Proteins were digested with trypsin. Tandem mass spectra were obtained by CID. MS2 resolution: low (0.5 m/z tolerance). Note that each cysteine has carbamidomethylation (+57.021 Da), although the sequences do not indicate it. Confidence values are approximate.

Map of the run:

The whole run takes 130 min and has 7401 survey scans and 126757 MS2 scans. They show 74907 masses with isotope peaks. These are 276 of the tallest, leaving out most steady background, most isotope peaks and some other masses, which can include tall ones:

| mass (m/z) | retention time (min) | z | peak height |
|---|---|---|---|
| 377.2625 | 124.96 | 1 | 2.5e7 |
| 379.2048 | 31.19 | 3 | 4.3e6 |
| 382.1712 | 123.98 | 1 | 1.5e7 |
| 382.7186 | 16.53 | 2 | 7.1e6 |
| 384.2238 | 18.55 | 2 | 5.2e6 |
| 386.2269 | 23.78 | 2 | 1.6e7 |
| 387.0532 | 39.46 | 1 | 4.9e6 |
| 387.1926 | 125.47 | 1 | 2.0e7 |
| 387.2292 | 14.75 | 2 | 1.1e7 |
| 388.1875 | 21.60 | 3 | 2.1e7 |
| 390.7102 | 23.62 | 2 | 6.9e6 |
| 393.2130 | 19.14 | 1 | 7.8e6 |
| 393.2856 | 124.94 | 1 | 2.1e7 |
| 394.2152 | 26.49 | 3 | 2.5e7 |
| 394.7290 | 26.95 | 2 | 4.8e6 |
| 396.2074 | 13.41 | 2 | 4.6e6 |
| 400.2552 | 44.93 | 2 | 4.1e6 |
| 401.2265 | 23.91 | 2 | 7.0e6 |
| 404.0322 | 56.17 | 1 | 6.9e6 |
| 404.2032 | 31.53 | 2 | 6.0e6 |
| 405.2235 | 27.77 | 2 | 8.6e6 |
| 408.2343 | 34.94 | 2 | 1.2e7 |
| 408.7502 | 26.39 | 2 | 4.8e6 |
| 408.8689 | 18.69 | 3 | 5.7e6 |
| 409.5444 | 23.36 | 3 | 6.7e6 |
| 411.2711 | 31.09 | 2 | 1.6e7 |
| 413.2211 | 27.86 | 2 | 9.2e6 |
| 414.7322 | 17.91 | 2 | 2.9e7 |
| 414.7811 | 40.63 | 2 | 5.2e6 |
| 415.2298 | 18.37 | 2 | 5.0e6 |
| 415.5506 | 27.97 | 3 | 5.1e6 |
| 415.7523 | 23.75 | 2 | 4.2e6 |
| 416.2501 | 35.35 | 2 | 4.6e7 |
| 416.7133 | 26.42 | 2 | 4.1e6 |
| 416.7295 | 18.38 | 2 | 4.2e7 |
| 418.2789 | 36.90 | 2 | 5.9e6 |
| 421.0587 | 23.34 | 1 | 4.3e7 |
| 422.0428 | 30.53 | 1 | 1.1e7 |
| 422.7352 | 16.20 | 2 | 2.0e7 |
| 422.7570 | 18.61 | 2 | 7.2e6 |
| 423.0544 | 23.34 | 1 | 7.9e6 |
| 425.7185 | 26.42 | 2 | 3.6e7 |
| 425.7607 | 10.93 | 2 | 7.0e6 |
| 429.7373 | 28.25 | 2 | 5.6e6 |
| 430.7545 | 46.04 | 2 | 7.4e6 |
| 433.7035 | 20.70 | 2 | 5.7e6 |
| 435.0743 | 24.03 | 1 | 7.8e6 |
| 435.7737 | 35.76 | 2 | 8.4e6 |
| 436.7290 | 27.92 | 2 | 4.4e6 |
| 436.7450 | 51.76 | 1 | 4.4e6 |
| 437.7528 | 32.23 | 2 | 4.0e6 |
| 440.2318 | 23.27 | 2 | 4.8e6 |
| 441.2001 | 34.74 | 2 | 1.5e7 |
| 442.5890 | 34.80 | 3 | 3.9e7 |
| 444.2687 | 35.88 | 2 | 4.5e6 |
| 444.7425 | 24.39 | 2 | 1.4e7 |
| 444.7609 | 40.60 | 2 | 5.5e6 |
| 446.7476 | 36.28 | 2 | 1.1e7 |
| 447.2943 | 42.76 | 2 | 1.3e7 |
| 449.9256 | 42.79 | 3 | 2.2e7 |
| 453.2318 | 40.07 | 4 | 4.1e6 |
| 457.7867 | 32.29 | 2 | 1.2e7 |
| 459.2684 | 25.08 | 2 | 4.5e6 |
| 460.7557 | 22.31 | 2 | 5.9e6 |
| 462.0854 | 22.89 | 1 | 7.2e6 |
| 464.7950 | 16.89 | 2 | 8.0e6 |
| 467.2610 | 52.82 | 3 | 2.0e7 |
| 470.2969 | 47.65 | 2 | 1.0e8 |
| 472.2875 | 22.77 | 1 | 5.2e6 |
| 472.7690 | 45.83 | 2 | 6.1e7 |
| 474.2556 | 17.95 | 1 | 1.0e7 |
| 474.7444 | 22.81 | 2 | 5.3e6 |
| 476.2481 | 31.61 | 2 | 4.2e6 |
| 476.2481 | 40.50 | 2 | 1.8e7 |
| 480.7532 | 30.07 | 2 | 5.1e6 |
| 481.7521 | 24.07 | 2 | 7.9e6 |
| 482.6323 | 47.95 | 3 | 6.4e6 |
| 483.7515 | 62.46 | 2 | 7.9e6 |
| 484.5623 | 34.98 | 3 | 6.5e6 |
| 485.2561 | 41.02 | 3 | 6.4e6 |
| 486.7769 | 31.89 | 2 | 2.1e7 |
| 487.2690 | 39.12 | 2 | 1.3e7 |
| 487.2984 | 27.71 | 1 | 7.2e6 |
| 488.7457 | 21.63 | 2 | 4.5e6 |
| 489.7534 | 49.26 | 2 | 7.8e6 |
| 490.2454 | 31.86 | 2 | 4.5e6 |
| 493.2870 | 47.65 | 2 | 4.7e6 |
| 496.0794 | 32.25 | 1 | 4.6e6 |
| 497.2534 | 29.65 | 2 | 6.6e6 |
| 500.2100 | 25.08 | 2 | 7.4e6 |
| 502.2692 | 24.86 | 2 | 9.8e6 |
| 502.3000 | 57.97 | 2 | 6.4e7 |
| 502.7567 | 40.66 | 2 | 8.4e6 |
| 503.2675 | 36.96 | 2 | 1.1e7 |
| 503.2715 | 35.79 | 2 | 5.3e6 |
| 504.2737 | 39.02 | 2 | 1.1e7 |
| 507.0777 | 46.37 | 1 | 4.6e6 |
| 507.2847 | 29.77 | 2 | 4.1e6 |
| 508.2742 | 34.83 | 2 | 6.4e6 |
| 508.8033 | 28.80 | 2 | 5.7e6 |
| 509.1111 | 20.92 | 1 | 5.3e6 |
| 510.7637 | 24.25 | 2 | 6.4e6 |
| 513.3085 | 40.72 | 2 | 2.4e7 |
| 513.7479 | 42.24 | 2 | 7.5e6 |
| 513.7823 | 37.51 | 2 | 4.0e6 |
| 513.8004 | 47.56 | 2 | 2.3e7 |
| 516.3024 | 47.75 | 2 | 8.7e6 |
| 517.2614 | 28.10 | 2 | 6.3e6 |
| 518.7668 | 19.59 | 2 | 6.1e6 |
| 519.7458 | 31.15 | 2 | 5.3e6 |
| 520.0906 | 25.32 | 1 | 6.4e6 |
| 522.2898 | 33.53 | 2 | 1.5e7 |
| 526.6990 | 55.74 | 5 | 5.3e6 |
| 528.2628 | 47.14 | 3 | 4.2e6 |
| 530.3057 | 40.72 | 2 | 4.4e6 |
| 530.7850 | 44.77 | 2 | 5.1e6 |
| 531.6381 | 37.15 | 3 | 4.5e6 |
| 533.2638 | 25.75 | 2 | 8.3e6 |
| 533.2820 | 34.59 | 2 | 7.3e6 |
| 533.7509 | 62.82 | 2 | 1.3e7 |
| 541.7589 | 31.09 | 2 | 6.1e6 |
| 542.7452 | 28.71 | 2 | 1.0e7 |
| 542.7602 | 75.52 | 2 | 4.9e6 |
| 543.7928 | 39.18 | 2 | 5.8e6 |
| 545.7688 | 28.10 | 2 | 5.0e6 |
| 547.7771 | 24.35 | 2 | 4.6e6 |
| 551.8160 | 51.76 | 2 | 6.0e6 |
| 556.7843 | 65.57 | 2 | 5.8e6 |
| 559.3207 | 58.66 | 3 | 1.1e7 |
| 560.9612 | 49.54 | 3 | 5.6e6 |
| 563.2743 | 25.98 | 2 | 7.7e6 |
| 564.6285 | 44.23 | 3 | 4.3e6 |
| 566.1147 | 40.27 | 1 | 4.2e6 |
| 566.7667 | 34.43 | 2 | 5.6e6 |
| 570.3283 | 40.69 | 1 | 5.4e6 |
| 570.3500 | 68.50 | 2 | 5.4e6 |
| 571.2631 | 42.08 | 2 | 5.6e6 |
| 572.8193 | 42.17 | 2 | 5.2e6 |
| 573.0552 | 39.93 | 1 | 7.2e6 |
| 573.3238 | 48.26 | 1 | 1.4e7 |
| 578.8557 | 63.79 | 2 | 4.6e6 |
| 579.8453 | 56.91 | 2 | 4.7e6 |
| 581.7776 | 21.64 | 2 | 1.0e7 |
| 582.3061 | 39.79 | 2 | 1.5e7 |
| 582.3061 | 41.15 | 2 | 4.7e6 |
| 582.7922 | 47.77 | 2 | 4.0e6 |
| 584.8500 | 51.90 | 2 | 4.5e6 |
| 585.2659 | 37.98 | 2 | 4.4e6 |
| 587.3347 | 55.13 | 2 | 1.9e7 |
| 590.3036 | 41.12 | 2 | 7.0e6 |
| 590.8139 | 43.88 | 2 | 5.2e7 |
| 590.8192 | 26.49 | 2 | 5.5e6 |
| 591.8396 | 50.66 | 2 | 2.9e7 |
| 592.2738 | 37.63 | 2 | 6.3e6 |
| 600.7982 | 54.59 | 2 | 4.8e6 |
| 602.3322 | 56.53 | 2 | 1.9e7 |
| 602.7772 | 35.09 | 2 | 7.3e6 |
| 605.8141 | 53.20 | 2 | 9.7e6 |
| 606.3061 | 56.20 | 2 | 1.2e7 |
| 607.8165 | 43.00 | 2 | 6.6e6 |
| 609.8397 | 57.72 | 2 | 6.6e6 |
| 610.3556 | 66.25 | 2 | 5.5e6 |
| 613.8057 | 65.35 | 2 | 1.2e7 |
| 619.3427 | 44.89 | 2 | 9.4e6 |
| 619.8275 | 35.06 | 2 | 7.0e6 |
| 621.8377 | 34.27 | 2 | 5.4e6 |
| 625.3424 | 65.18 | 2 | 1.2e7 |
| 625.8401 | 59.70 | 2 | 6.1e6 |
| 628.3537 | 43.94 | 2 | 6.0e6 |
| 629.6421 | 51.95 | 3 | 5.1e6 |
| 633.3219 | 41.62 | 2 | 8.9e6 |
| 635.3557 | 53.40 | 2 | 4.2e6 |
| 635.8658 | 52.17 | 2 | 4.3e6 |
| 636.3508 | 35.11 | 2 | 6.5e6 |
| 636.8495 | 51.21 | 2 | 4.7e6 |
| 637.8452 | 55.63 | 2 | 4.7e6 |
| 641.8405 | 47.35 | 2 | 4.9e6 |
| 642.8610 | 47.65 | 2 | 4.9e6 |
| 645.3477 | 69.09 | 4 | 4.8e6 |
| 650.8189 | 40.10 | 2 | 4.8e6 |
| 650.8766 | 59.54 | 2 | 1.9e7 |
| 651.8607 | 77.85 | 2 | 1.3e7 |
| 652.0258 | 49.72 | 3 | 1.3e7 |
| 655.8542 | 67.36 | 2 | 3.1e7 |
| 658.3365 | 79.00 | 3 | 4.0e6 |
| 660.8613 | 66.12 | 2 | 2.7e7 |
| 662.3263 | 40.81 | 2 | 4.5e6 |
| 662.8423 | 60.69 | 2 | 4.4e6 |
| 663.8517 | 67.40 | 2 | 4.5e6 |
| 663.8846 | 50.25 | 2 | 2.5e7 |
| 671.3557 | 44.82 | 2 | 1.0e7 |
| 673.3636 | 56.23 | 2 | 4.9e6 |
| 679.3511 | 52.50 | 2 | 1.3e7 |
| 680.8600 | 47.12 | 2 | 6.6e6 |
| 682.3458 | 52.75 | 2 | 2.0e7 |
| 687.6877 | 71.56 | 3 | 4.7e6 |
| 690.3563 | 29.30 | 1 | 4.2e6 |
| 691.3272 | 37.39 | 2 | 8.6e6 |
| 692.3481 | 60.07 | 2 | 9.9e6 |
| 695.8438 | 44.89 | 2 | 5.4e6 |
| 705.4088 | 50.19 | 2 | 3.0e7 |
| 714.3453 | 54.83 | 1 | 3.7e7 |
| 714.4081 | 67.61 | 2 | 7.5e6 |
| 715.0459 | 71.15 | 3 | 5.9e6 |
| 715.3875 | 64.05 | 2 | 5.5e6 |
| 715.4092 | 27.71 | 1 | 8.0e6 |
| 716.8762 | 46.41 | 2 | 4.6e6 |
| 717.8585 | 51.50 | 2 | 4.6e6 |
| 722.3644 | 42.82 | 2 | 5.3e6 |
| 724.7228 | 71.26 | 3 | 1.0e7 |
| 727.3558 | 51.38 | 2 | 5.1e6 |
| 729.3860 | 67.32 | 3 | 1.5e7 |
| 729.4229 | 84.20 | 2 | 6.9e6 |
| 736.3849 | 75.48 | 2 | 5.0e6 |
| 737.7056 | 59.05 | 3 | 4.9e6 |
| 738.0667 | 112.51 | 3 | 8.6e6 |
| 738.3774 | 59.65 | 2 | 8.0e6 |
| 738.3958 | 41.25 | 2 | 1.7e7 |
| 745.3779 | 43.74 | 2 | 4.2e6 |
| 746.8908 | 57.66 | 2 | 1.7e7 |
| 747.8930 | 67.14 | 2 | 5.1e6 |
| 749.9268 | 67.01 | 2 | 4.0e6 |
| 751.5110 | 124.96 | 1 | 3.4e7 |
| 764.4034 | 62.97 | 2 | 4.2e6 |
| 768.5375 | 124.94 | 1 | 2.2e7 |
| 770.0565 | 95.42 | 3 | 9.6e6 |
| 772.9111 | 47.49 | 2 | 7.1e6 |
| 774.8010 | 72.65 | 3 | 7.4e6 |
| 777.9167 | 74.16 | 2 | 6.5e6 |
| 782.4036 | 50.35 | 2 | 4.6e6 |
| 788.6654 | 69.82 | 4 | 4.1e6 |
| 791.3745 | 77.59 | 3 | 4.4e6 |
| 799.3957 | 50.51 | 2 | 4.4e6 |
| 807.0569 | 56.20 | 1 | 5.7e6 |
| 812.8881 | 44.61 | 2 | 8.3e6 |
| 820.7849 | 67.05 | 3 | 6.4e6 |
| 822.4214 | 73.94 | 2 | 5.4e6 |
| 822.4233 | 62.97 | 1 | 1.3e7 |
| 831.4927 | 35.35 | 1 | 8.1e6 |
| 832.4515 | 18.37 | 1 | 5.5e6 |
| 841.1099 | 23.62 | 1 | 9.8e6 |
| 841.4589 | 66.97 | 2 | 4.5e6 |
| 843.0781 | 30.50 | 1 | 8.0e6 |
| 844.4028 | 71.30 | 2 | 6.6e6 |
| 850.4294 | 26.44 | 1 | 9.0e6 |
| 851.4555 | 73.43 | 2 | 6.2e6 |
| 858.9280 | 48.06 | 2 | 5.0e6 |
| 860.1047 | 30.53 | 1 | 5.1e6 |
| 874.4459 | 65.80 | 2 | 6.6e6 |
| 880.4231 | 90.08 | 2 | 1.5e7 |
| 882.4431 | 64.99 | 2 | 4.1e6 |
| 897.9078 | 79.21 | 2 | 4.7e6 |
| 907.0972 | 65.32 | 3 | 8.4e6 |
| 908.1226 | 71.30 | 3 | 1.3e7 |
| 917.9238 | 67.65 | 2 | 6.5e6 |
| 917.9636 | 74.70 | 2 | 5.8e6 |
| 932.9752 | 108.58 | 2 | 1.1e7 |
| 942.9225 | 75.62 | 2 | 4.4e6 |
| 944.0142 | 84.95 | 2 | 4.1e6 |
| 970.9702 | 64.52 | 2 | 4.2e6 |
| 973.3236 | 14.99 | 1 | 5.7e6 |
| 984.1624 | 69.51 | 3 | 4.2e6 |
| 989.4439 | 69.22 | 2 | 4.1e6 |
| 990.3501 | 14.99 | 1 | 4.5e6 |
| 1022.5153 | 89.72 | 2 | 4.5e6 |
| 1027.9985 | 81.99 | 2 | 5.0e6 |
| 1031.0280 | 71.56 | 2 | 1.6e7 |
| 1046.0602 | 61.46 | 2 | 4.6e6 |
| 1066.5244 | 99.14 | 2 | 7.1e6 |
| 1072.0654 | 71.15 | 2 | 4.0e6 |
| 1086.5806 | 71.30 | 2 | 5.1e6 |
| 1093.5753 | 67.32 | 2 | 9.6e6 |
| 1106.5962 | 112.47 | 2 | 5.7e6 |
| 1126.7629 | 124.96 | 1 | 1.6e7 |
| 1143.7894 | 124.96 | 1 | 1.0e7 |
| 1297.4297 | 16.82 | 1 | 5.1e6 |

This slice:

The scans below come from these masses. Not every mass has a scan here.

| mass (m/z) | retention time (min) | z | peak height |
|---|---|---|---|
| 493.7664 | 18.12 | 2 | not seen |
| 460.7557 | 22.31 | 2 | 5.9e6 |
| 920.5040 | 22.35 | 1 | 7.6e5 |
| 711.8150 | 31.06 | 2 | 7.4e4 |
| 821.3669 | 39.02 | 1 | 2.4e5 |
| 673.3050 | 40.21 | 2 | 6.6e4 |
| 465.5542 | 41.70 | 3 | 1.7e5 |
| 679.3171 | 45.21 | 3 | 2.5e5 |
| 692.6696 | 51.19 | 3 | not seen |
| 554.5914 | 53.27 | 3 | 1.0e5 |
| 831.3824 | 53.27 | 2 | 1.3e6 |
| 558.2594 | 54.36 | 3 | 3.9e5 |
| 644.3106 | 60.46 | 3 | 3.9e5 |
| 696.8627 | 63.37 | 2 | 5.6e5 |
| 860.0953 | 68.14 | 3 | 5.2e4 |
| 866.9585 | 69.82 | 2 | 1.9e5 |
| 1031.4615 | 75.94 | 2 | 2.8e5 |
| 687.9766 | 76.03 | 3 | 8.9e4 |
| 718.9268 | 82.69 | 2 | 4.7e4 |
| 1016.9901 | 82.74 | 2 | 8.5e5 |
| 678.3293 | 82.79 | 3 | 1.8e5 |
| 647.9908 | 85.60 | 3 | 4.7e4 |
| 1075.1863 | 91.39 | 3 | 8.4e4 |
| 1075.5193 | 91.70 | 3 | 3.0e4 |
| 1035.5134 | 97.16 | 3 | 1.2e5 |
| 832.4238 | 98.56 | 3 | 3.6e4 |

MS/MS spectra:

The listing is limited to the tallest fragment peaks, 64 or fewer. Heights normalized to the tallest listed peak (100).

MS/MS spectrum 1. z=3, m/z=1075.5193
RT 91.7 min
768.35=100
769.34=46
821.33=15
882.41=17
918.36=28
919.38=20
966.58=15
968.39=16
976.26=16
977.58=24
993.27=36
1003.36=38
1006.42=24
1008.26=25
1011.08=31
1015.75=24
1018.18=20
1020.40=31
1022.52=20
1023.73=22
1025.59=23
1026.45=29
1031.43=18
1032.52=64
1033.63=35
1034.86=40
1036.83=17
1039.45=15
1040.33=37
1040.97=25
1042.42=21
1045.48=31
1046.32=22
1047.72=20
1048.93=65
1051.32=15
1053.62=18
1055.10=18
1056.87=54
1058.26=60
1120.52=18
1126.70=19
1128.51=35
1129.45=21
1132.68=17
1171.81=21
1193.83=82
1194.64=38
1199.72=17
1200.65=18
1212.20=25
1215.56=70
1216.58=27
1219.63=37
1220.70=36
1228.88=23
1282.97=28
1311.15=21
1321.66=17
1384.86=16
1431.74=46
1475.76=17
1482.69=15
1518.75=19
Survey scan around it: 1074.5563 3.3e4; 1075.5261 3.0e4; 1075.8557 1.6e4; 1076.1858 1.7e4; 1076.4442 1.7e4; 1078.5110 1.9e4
Best candidate: LGAGEYQTVIGASAISGFCAAACSLPFDYVK picked at isotope +1 (90%)
Peak identities:
mz,ion
768.35,y_6
1048.93,b_22^2
1032.52,b_10 or y_19^2
1431.74,b_15
769.34,y_6 isotope
1219.63,b_25-18^2 or a_13
1128.51,y_9
977.58,b_20^2
1228.88,b_25^2
1129.45,y_9 isotope
1518.75,b_16
1199.72,y_10
968.39,y_8

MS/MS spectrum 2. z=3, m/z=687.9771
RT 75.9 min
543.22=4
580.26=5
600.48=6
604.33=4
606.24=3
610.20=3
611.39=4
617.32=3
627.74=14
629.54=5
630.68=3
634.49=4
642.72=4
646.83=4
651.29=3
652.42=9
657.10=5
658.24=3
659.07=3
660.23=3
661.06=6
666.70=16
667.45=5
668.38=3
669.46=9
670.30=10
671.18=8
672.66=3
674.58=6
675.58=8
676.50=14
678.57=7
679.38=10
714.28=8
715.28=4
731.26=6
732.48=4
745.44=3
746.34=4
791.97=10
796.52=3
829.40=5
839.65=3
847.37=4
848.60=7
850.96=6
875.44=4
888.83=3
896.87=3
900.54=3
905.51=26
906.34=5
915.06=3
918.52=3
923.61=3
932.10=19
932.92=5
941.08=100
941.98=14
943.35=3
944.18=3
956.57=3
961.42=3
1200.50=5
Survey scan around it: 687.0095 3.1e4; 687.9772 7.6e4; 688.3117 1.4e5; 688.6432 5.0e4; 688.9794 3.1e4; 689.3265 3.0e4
Best candidate: SAGQLEQEIEDMGGHLNAY (99%)
Peak identities:
mz,ion
941.08,b_18^2
905.51,b_17^2
932.10,b_18-18^2
791.97,b_15^2
731.26,y_7
1200.50,b_11
956.57,b_9
617.32,y_5

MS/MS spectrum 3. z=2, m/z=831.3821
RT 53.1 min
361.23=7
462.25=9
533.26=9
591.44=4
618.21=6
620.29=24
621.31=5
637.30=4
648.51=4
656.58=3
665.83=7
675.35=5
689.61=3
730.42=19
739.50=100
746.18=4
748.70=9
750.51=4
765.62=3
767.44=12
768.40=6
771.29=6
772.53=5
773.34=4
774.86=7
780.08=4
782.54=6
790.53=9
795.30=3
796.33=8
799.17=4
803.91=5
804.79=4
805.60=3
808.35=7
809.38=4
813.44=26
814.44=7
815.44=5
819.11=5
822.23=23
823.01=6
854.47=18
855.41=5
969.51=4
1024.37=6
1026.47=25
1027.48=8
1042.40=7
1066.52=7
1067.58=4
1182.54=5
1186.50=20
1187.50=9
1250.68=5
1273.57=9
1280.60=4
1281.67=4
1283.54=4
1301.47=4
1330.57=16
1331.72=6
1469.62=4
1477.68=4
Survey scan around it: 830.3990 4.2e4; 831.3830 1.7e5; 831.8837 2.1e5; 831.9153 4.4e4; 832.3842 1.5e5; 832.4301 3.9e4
Best candidate: LAFGSCGDSFSATSVR (99%)
Peak identities:
mz,ion
739.50,y_14^2
1026.47,y_10
620.29,y_6
822.23,prec-18^2
1186.50,y_11
730.42,y_14-18^2
854.47,y_8
1330.57,y_13
767.44,y_7
462.25,y_4
1187.50,y_11 isotope
533.26,y_5
1273.57,y_12
1027.48,y_10 isotope
808.35,b_8
1042.40,b_10
774.86,y_15^2
665.83,y_13^2
618.21,b_6-18
768.40,y_7 isotope
1024.37,b_10-18
1331.72,y_13 isotope
675.35,b_7-18
855.41,y_8 isotope
1182.54,b_12-18
621.31,y_6 isotope
1283.54,b_13-18
969.51,y_9
637.30,y_12^2
1477.68,y_14
1301.47,b_13
809.38,b_8 isotope
1469.62,b_15-18

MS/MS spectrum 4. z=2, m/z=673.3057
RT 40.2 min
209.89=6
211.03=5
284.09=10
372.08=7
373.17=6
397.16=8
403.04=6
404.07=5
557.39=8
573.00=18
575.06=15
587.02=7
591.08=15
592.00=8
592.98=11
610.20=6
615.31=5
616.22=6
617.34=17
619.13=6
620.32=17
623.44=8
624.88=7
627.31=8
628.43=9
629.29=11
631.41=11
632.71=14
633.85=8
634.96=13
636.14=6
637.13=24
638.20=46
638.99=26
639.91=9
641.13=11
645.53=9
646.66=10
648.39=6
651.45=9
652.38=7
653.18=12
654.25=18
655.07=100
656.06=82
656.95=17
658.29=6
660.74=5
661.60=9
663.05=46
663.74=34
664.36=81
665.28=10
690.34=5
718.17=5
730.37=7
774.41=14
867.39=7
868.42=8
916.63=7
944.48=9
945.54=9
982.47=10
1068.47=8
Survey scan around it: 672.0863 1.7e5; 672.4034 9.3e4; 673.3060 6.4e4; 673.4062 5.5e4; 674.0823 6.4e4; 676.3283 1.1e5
Best candidate: CAMDHILEAER picked at isotope +1 (80%)
Peak identities:
mz,ion
663.74,prec-18^2
617.34,y_5
592.98,y_10^2
982.47,y_8
557.39,y_9^2
867.39,y_7
730.37,y_6
615.31,b_5

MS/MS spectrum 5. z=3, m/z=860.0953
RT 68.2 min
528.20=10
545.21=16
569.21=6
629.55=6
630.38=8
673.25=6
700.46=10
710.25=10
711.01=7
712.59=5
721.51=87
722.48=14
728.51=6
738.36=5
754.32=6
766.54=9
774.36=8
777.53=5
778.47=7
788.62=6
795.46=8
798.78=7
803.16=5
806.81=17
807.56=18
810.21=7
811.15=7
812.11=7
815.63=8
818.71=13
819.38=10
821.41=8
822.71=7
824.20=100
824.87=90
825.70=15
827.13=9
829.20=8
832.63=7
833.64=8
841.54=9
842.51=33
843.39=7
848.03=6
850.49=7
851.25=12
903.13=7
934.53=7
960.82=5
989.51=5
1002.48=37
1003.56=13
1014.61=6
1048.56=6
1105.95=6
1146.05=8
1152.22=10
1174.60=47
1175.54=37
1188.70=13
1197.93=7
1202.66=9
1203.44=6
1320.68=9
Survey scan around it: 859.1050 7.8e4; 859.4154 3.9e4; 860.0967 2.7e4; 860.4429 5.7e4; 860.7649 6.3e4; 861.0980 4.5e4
Best candidate: AIIALMAHPEADSPLNCDSGNLLR (85%)
Peak identities:
mz,ion
1188.70,y_22-18^2
700.46,b_14-18^2
766.54,y_14^2
1202.66,b_23^2
1320.68,b_13
1146.05,b_22^2
821.41,b_8
774.36,y_7
903.13,b_17^2
934.53,y_8
1048.56,y_9
673.25,y_12^2

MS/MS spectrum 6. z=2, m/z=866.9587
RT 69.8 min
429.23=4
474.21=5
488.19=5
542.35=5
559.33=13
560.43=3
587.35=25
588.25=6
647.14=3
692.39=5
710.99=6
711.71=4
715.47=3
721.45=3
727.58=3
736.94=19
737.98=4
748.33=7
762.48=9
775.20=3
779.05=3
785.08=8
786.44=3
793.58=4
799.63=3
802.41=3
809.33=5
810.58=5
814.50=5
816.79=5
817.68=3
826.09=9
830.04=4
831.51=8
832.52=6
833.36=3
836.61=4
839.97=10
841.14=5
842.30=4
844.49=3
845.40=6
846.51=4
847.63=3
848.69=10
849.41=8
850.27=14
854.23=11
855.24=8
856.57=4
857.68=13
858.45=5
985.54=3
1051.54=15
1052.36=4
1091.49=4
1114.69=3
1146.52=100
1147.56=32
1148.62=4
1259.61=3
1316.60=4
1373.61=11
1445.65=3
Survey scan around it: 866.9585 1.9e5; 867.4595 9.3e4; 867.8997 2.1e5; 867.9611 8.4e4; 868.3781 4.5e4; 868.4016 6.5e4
Best candidate: IFVGGLPSTLTEDDLR (99%)
Peak identities:
mz,ion
1146.52,y_10
1147.56,y_10 isotope
587.35,b_6
736.94,y_14^2
857.68,prec-18^2
559.33,a_6
1373.61,y_13
748.33,y_6
588.25,b_6 isotope
474.21,b_5
1316.60,y_12
1259.61,y_11
985.54,b_10
1445.65,b_14
647.14,y_5

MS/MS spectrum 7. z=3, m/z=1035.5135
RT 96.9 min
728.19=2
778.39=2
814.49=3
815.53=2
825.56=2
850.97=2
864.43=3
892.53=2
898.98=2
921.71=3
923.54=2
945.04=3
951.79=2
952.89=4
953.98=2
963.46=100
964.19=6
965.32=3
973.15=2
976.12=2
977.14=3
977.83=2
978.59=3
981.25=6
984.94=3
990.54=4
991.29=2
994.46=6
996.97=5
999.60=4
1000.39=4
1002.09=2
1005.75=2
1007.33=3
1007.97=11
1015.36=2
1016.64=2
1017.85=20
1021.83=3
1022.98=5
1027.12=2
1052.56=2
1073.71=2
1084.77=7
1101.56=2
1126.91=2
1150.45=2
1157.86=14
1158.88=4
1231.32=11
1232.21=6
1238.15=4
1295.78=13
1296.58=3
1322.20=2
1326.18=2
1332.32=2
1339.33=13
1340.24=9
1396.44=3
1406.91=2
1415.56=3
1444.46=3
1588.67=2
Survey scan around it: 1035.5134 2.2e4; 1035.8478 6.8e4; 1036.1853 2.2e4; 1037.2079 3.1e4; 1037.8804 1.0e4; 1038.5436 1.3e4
Best candidate: DTPLSEFFNVQVVALNSYEEKEELFR picked at isotope +1 (90%)
Peak identities:
mz,ion
963.46,y_24^3
1157.86,y_19^2
1339.33,y_22^2
1295.78,y_21^2
1231.32,y_20^2
814.49,y_13^2
1150.45,b_10
1027.12,y_17^2

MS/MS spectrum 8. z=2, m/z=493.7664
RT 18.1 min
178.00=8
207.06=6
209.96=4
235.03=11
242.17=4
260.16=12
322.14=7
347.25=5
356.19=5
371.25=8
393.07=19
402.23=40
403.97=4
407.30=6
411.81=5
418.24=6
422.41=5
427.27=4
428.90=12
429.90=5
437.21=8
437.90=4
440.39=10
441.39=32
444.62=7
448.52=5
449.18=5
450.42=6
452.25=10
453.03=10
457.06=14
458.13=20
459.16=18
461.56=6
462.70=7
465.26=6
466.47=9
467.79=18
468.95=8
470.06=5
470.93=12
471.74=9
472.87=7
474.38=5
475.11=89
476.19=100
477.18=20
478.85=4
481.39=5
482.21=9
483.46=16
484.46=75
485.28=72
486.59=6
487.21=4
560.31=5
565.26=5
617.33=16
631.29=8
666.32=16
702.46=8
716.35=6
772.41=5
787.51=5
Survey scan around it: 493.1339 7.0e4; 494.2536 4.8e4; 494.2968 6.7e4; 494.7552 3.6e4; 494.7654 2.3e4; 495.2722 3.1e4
Best candidate: AAAAAAAAAAEK (75%)
Peak identities:
mz,ion
484.46,prec-18^2
702.46,y_8
631.29,y_7
418.24,y_4
560.31,y_6
356.19,b_5
347.25,y_3
427.27,b_6

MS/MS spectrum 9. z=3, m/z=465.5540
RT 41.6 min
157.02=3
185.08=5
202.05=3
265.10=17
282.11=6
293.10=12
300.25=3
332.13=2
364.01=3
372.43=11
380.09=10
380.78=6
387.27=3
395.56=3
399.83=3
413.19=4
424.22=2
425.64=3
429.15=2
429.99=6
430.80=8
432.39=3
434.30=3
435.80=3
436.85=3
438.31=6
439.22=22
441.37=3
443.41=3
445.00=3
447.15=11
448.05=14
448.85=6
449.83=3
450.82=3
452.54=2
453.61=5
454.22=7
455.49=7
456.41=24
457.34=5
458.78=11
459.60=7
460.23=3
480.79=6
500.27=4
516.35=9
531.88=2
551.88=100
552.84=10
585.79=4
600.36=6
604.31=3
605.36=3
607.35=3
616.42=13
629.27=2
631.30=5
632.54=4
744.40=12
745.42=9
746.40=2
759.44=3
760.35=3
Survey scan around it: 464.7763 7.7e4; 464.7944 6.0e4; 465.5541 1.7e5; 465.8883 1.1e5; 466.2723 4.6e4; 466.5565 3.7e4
Best candidate: YEAAGIWYEHR (99%)
Peak identities:
mz,ion
551.88,y_9^2
265.10,a_2
616.42,y_10^2
293.10,b_2
516.35,y_8^2
605.36,b_6
604.31,y_4

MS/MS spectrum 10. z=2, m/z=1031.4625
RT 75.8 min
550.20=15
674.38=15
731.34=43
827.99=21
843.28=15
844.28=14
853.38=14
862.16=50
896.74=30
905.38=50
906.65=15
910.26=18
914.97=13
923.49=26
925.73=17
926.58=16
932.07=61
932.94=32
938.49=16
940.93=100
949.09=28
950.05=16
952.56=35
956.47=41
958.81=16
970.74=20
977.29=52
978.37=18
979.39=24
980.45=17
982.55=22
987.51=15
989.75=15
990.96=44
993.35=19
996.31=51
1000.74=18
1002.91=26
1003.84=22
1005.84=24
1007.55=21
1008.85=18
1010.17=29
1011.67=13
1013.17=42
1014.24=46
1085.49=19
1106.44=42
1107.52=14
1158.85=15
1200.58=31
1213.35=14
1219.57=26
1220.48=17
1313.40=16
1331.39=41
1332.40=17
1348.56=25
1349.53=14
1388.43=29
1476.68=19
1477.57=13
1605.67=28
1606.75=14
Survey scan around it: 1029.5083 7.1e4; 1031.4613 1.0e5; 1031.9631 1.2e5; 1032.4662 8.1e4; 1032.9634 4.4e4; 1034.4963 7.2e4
The same neutral mass as scan 2, in a different charge state and at about the same time. The peaks in common include scan 2's b_9, b_11, b_17^2, b_18^2 and y_7.
Best candidate: SAGQLEQEIEDMGGHLNAY (99%)
Peak identities:
mz,ion
940.93,b_18^2
977.29,y_9
905.38,b_17^2
731.34,y_7
1106.44,y_10
956.47,b_9
952.56,y_17^2
1200.58,b_11
1605.67,y_14
1219.57,y_11
1348.56,y_12
1085.49,b_10
1476.68,y_13
978.37,y_9 isotope
1220.48,y_11 isotope
938.49,b_9-18
843.28,b_8
674.38,y_6
1107.52,y_10 isotope
1606.75,y_14 isotope
1349.53,y_12 isotope
1477.57,y_13 isotope

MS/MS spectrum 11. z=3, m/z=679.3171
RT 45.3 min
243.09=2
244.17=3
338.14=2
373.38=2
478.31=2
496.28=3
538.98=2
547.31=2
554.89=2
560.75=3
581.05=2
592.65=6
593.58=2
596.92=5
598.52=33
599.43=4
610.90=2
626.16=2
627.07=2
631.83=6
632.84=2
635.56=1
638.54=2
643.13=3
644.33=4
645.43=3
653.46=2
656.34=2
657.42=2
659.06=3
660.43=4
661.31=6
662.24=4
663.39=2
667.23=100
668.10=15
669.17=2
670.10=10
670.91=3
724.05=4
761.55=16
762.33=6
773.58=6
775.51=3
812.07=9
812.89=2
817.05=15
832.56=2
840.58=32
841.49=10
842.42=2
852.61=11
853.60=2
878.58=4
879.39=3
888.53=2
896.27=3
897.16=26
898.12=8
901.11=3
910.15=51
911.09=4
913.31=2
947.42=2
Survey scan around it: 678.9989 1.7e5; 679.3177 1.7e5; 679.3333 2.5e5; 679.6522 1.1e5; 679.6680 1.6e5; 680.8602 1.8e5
Best candidate: GCDASVLLDASPENPHPEK (99%)
Peak identities:
mz,ion
667.23,y_12^2
910.15,y_17^2
817.05,y_15^2
852.61,y_16^2
773.58,y_14^2
724.05,y_13^2
610.90,y_11^2
373.38,y_3

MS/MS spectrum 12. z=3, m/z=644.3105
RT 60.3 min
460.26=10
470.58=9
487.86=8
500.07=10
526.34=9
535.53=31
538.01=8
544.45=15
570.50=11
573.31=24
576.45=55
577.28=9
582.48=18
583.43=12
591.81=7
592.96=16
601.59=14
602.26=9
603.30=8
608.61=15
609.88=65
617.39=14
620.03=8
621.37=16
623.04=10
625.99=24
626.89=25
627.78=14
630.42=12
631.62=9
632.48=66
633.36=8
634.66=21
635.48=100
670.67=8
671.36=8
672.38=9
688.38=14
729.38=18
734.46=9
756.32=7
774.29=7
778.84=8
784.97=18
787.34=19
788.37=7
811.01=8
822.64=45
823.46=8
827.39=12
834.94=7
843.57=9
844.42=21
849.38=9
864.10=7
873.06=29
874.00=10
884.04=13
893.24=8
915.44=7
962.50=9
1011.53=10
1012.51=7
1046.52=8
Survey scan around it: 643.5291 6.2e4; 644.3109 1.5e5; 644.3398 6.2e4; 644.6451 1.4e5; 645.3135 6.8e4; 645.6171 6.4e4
Best candidate: ADTPWHYSEDGVDLVVK (99%)
Peak identities:
mz,ion
822.64,y_14^2
873.06,y_15^2
573.31,y_5
844.42,y_8
729.38,y_7
544.45,b_9^2
630.42,b_11^2
672.38,y_6
843.57,b_15^2

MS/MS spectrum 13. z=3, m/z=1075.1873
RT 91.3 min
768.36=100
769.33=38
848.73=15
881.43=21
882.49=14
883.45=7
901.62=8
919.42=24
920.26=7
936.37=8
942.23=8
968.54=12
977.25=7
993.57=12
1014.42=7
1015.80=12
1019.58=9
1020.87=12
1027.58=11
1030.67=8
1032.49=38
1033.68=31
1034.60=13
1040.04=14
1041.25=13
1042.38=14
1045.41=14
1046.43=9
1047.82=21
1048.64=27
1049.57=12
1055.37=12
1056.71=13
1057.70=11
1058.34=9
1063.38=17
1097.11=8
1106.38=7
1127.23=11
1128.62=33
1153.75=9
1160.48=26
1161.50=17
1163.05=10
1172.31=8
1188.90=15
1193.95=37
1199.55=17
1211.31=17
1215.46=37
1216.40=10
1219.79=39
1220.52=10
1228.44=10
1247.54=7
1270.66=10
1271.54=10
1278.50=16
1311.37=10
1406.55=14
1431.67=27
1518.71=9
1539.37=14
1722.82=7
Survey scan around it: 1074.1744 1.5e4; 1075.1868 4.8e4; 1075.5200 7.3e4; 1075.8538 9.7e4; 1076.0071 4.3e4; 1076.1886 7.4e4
Best candidate: LGAGEYQTVIGASAISGFCAAACSLPFDYVK (90%)
Peak identities:
mz,ion
768.36,y_6
1219.79,b_25-18^2
769.33,y_6 isotope
1032.49,b_10 or y_19^2
1128.62,b_23^2 or y_9
1048.64,b_22^2
1431.67,b_15
1160.48,b_12
919.42,b_9
881.43,y_7
1199.55,y_10
1161.50,b_12 isotope
1539.37,b_30^2
882.49,y_7 isotope
968.54,y_8 or b_20-18^2
1163.05,b_24-18^2
1270.66,y_11
1518.71,b_16
1172.31,b_24^2
942.23,b_19^2
1722.82,b_18
1247.54,b_13
1014.42,b_10-18
977.25,b_20^2
920.26,b_9 isotope

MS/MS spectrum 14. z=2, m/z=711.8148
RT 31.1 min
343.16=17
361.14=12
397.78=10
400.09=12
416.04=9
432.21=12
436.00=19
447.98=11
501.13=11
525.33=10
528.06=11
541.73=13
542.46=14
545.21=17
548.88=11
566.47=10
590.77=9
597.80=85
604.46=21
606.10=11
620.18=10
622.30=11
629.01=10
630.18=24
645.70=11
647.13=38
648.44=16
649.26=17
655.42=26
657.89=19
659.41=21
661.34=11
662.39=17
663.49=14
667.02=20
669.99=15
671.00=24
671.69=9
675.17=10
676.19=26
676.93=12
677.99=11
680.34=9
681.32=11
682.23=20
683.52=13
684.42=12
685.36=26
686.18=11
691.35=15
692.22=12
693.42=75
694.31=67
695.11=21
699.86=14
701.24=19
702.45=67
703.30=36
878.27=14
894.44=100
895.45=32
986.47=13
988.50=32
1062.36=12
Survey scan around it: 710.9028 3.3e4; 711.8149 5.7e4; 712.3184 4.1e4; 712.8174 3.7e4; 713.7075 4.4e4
Best candidate: (+42.01)-ADGGGEPDHLAGER (99%)
Peak identities:
mz,ion
894.44,y_8
597.80,y_12^2
702.45,prec-18^2
895.45,y_8 isotope
655.42,y_13^2
682.23,y_6
343.16,b_4
545.21,y_5
878.27,b_9
1062.36,b_11
361.14,y_3
400.09,b_5
432.21,y_4
501.13,a_6

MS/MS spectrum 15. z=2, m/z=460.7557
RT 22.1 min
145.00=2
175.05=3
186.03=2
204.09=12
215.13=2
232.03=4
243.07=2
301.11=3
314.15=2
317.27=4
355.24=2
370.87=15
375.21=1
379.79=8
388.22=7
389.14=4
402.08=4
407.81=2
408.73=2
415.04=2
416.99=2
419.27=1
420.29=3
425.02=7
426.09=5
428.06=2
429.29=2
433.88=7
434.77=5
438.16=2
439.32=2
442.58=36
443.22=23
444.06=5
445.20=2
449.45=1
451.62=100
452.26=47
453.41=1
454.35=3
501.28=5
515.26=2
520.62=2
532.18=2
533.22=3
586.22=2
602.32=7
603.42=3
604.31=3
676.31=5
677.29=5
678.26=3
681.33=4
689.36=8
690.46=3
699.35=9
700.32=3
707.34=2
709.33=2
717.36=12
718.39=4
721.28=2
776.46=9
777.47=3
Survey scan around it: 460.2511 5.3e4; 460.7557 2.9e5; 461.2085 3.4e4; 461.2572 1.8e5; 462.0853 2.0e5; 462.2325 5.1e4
Best candidate: SGSSTIAIGK (99%)
Peak identities:
mz,ion
451.62,prec-18^2
717.36,b_8
204.09,y_2 or a_3
699.35,b_8-18
776.46,y_8
379.79,y_8-18^2
689.36,y_7
602.32,y_6
388.22,y_4
501.28,y_5
317.27,y_3
718.39,b_8 isotope
402.08,b_5-18
232.03,b_3
604.31,b_7
700.32,b_8-18 isotope
777.47,y_8 isotope
690.46,y_7 isotope
301.11,b_4-18
603.42,y_6 isotope
533.22,b_6
586.22,b_7-18
515.26,b_6-18
145.00,b_2

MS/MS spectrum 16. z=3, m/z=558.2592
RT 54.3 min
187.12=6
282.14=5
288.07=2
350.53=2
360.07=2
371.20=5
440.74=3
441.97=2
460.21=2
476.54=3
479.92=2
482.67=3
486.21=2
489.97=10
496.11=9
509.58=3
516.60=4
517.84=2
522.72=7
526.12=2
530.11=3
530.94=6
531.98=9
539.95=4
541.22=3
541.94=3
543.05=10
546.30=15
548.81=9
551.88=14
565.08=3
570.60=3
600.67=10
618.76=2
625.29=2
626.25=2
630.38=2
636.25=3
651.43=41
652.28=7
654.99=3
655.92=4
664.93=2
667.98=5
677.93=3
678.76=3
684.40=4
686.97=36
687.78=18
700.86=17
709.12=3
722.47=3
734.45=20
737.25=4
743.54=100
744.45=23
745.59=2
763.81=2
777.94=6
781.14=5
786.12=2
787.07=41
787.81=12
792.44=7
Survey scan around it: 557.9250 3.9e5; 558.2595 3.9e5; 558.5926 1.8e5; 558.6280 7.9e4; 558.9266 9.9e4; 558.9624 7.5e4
Best candidate: VSLATDFMYNHMSR picked at isotope +1 (99%)
Peak identities:
mz,ion
743.54,y_12^2
787.07,y_13^2
651.43,y_10^2
686.97,y_11^2
734.45,b_7
551.88,prec-18^3
543.05,y_8^2
600.67,y_9^2
496.11,y_12^3
187.12,b_2
371.20,b_4
282.14,b_3-18
530.11,y_4

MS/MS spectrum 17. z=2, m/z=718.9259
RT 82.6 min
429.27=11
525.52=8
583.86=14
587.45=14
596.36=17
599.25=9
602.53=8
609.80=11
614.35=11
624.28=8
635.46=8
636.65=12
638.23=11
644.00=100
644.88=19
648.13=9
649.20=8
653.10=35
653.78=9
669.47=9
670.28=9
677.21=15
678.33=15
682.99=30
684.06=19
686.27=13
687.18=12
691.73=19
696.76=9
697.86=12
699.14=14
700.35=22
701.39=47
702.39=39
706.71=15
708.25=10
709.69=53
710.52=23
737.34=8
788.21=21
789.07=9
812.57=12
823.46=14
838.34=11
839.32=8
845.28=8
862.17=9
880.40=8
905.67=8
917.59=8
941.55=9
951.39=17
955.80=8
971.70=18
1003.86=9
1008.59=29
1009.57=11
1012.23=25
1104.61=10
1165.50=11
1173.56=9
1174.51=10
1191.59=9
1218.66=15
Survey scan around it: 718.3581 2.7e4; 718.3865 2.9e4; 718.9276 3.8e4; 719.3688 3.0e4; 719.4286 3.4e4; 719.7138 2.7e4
Best candidate: VAILGAAGGIGQPLSL (99%)
Peak identities:
mz,ion
709.69,prec-18^2
1008.59,b_12
596.36,b_7
1218.66,b_14
823.46,b_10
614.35,y_6
429.27,y_4
1009.57,b_12 isotope
635.46,b_8-18

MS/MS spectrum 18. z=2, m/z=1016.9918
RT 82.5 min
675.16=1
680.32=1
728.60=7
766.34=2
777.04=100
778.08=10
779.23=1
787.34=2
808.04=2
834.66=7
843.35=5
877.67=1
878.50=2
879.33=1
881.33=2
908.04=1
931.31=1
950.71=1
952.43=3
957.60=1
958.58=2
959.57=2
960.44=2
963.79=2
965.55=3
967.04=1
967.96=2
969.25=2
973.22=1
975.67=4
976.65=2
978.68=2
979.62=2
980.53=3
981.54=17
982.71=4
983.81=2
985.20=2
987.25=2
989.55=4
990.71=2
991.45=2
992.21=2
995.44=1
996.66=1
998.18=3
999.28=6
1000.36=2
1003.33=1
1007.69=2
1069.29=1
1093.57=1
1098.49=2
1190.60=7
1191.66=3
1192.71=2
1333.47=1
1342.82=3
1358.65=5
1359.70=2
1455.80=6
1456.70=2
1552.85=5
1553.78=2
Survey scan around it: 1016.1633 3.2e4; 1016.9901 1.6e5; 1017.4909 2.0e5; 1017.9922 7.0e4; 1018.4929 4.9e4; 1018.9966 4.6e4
Best candidate: DYSDPPPAPIVDFEELTK (99%)
Peak identities:
mz,ion
777.04,y_14^2
728.60,y_13^2
834.66,y_15^2
1190.60,y_10
1455.80,y_13
843.35,b_8
1552.85,y_14
1358.65,y_12
1191.66,y_10 isotope
980.53,y_8
766.34,y_6
881.33,y_7
1456.70,y_13 isotope
959.57,y_17^2
1553.78,y_14 isotope
1359.70,y_12 isotope

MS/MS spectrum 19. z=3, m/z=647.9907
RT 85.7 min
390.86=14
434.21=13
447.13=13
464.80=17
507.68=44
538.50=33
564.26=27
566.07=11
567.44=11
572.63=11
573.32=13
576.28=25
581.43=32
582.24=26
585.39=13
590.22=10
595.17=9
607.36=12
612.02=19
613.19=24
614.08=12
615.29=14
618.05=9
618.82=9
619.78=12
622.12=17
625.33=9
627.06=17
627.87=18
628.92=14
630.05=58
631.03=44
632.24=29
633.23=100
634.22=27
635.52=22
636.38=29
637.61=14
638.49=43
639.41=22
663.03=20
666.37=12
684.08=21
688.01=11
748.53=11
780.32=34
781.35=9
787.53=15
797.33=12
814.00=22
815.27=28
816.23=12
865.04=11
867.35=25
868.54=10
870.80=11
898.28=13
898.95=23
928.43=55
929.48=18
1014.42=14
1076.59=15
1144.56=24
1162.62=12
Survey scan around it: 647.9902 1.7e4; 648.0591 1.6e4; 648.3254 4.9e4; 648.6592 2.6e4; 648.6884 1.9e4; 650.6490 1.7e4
Best candidate: SPLPSLGYIFSFGEDNAK (90%)
Peak identities:
mz,ion
633.23,y_6
928.43,b_9 or y_17^2
507.68,y_9^2
780.32,y_7
538.50,b_10^2
564.26,y_10^2
634.22,y_6 isotope
867.35,y_8
576.28,y_5
1144.56,b_11-18
684.08,b_13^2
464.80,b_9^2
1014.42,y_9
447.13,y_4
434.21,y_8^2
1162.62,b_11
748.53,b_14^2
868.54,y_8 isotope
781.35,y_7 isotope

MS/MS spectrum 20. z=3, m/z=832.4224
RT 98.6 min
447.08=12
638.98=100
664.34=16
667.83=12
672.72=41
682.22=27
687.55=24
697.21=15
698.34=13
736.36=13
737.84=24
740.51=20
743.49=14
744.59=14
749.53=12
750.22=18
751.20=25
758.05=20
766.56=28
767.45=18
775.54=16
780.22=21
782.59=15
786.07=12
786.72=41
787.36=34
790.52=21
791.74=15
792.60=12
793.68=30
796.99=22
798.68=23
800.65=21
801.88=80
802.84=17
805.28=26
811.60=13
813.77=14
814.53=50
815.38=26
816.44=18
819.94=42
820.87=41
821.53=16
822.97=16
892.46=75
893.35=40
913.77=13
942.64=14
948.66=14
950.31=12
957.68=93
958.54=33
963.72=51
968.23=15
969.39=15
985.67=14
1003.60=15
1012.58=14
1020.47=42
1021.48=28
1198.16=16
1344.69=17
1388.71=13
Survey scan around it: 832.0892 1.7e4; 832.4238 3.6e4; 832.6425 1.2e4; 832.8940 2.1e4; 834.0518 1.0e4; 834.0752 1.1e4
Best candidate: TMVVATLAEVAQEMGAPISAYVDK picked at isotope +1 (90%)
Peak identities:
mz,ion
801.88,b_16^2
892.46,y_8
1020.47,y_10
672.72,b_13^2
893.35,y_8 isotope
787.36,b_8
1021.48,y_10 isotope
766.56,b_15^2
682.22,y_6
737.84,b_14^2
740.51,y_14^2

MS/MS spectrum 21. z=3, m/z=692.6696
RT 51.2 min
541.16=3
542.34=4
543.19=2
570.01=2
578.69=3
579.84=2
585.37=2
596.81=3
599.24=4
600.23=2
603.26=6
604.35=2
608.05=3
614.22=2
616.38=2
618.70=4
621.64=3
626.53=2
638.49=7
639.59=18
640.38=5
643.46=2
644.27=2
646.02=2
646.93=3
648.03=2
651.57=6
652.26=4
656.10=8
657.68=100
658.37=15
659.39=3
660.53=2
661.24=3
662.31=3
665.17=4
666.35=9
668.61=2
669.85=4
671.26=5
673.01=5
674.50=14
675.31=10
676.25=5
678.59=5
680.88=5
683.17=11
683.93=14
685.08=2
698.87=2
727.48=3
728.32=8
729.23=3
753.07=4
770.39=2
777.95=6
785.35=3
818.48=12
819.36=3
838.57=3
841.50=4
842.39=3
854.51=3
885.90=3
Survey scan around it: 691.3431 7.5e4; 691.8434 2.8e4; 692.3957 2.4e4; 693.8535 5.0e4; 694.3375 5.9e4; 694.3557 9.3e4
Best candidate: FYEPLDDLGLNDNIYFK (40%)
Peak identities:
mz,ion
639.59,b_11^2
666.35,y_5-18
656.10,y_11^2

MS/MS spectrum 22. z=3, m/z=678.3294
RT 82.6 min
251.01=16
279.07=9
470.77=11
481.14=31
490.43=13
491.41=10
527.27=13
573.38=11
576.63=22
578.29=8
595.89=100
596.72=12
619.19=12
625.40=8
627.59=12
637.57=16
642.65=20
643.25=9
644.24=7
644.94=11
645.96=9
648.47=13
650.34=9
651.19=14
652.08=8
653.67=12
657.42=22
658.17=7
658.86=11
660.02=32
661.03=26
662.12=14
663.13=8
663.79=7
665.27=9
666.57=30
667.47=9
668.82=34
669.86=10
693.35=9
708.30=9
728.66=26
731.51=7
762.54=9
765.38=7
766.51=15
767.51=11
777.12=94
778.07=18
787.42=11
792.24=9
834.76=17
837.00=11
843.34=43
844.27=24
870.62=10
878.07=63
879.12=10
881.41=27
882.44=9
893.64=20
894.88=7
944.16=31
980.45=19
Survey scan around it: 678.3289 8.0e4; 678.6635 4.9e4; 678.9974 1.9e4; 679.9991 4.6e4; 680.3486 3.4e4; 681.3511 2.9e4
Same neutral mass as scan 18, at another charge and at about the same time. The peaks in common include scan 18's b_8, y_6, y_7, y_8, y_13^2, y_14^2 and y_15^2.
Best candidate: DYSDPPPAPIVDFEELTK (99%)
Peak identities:
mz,ion
595.89,y_10^2
777.12,y_14^2
878.07,y_16^2
843.34,b_8
944.16,b_17^2
481.14,b_4
881.41,y_7
728.66,y_13^2
844.27,b_8 isotope
893.64,b_16^2
980.45,y_8
834.76,y_15^2
766.51,y_6
527.27,b_10^2
619.19,y_5
837.00,b_15^2
470.77,b_9^2
882.44,y_7 isotope
708.30,b_13^2
279.07,b_2
578.29,b_5
625.40,b_12-18^2

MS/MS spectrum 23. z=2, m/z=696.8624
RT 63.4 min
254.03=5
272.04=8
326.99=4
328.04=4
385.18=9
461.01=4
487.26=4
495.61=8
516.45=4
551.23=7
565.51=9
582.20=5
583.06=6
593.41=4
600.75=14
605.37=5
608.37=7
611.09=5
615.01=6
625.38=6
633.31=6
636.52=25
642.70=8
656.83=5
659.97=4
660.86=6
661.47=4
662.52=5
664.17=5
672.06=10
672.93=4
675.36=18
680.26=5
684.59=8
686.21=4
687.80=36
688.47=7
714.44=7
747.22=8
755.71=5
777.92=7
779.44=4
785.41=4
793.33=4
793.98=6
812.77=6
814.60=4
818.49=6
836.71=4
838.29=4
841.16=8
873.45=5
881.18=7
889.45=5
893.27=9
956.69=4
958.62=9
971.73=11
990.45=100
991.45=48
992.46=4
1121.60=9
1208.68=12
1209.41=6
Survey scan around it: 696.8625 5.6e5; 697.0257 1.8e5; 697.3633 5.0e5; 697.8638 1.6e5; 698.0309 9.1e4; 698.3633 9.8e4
Best candidate: LASMPDVAFSIGGK (99%)
Peak identities:
mz,ion
990.45,y_10
991.45,y_10 isotope
687.80,prec-18^2
1208.68,y_12
893.27,y_9
385.18,b_4-18
1121.60,y_11
272.04,b_3
714.44,b_7
608.37,y_6
254.03,b_3-18
661.47,y_7-18
785.41,b_8

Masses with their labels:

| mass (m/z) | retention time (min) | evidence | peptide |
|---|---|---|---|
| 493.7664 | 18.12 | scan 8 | AAAAAAAAAAEK (uncertain) |
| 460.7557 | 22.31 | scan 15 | SGSSTIAIGK |
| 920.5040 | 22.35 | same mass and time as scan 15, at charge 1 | SGSSTIAIGK |
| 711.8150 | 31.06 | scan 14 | (+42.01)-ADGGGEPDHLAGER |
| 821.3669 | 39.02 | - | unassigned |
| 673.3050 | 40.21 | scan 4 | CAMDHILEAER picked at isotope +1 (uncertain) |
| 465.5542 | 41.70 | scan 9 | YEAAGIWYEHR |
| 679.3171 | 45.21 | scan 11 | GCDASVLLDASPENPHPEK |
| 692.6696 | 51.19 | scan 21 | FYEPLDDLGLNDNIYFK (only a guess) |
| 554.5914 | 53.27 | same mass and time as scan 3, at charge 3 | LAFGSCGDSFSATSVR |
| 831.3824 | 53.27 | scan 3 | LAFGSCGDSFSATSVR |
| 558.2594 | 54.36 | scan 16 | VSLATDFMYNHMSR picked at isotope +1 |
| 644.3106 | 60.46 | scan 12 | ADTPWHYSEDGVDLVVK |
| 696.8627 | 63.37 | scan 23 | LASMPDVAFSIGGK |
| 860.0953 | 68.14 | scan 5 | AIIALMAHPEADSPLNCDSGNLLR |
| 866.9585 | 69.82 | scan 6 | IFVGGLPSTLTEDDLR |
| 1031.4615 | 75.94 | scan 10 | SAGQLEQEIEDMGGHLNAY |
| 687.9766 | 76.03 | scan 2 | SAGQLEQEIEDMGGHLNAY |
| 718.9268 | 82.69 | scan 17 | VAILGAAGGIGQPLSL |
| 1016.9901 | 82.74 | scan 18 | DYSDPPPAPIVDFEELTK |
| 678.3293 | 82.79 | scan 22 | DYSDPPPAPIVDFEELTK |
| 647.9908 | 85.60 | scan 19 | SPLPSLGYIFSFGEDNAK |
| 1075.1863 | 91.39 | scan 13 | LGAGEYQTVIGASAISGFCAAACSLPFDYVK |
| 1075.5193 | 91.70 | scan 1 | LGAGEYQTVIGASAISGFCAAACSLPFDYVK picked at isotope +1 |
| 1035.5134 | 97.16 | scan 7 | DTPLSEFFNVQVVALNSYEEKEELFR picked at isotope +1 |
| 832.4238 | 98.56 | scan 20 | TMVVATLAEVAQEMGAPISAYVDK picked at isotope +1 |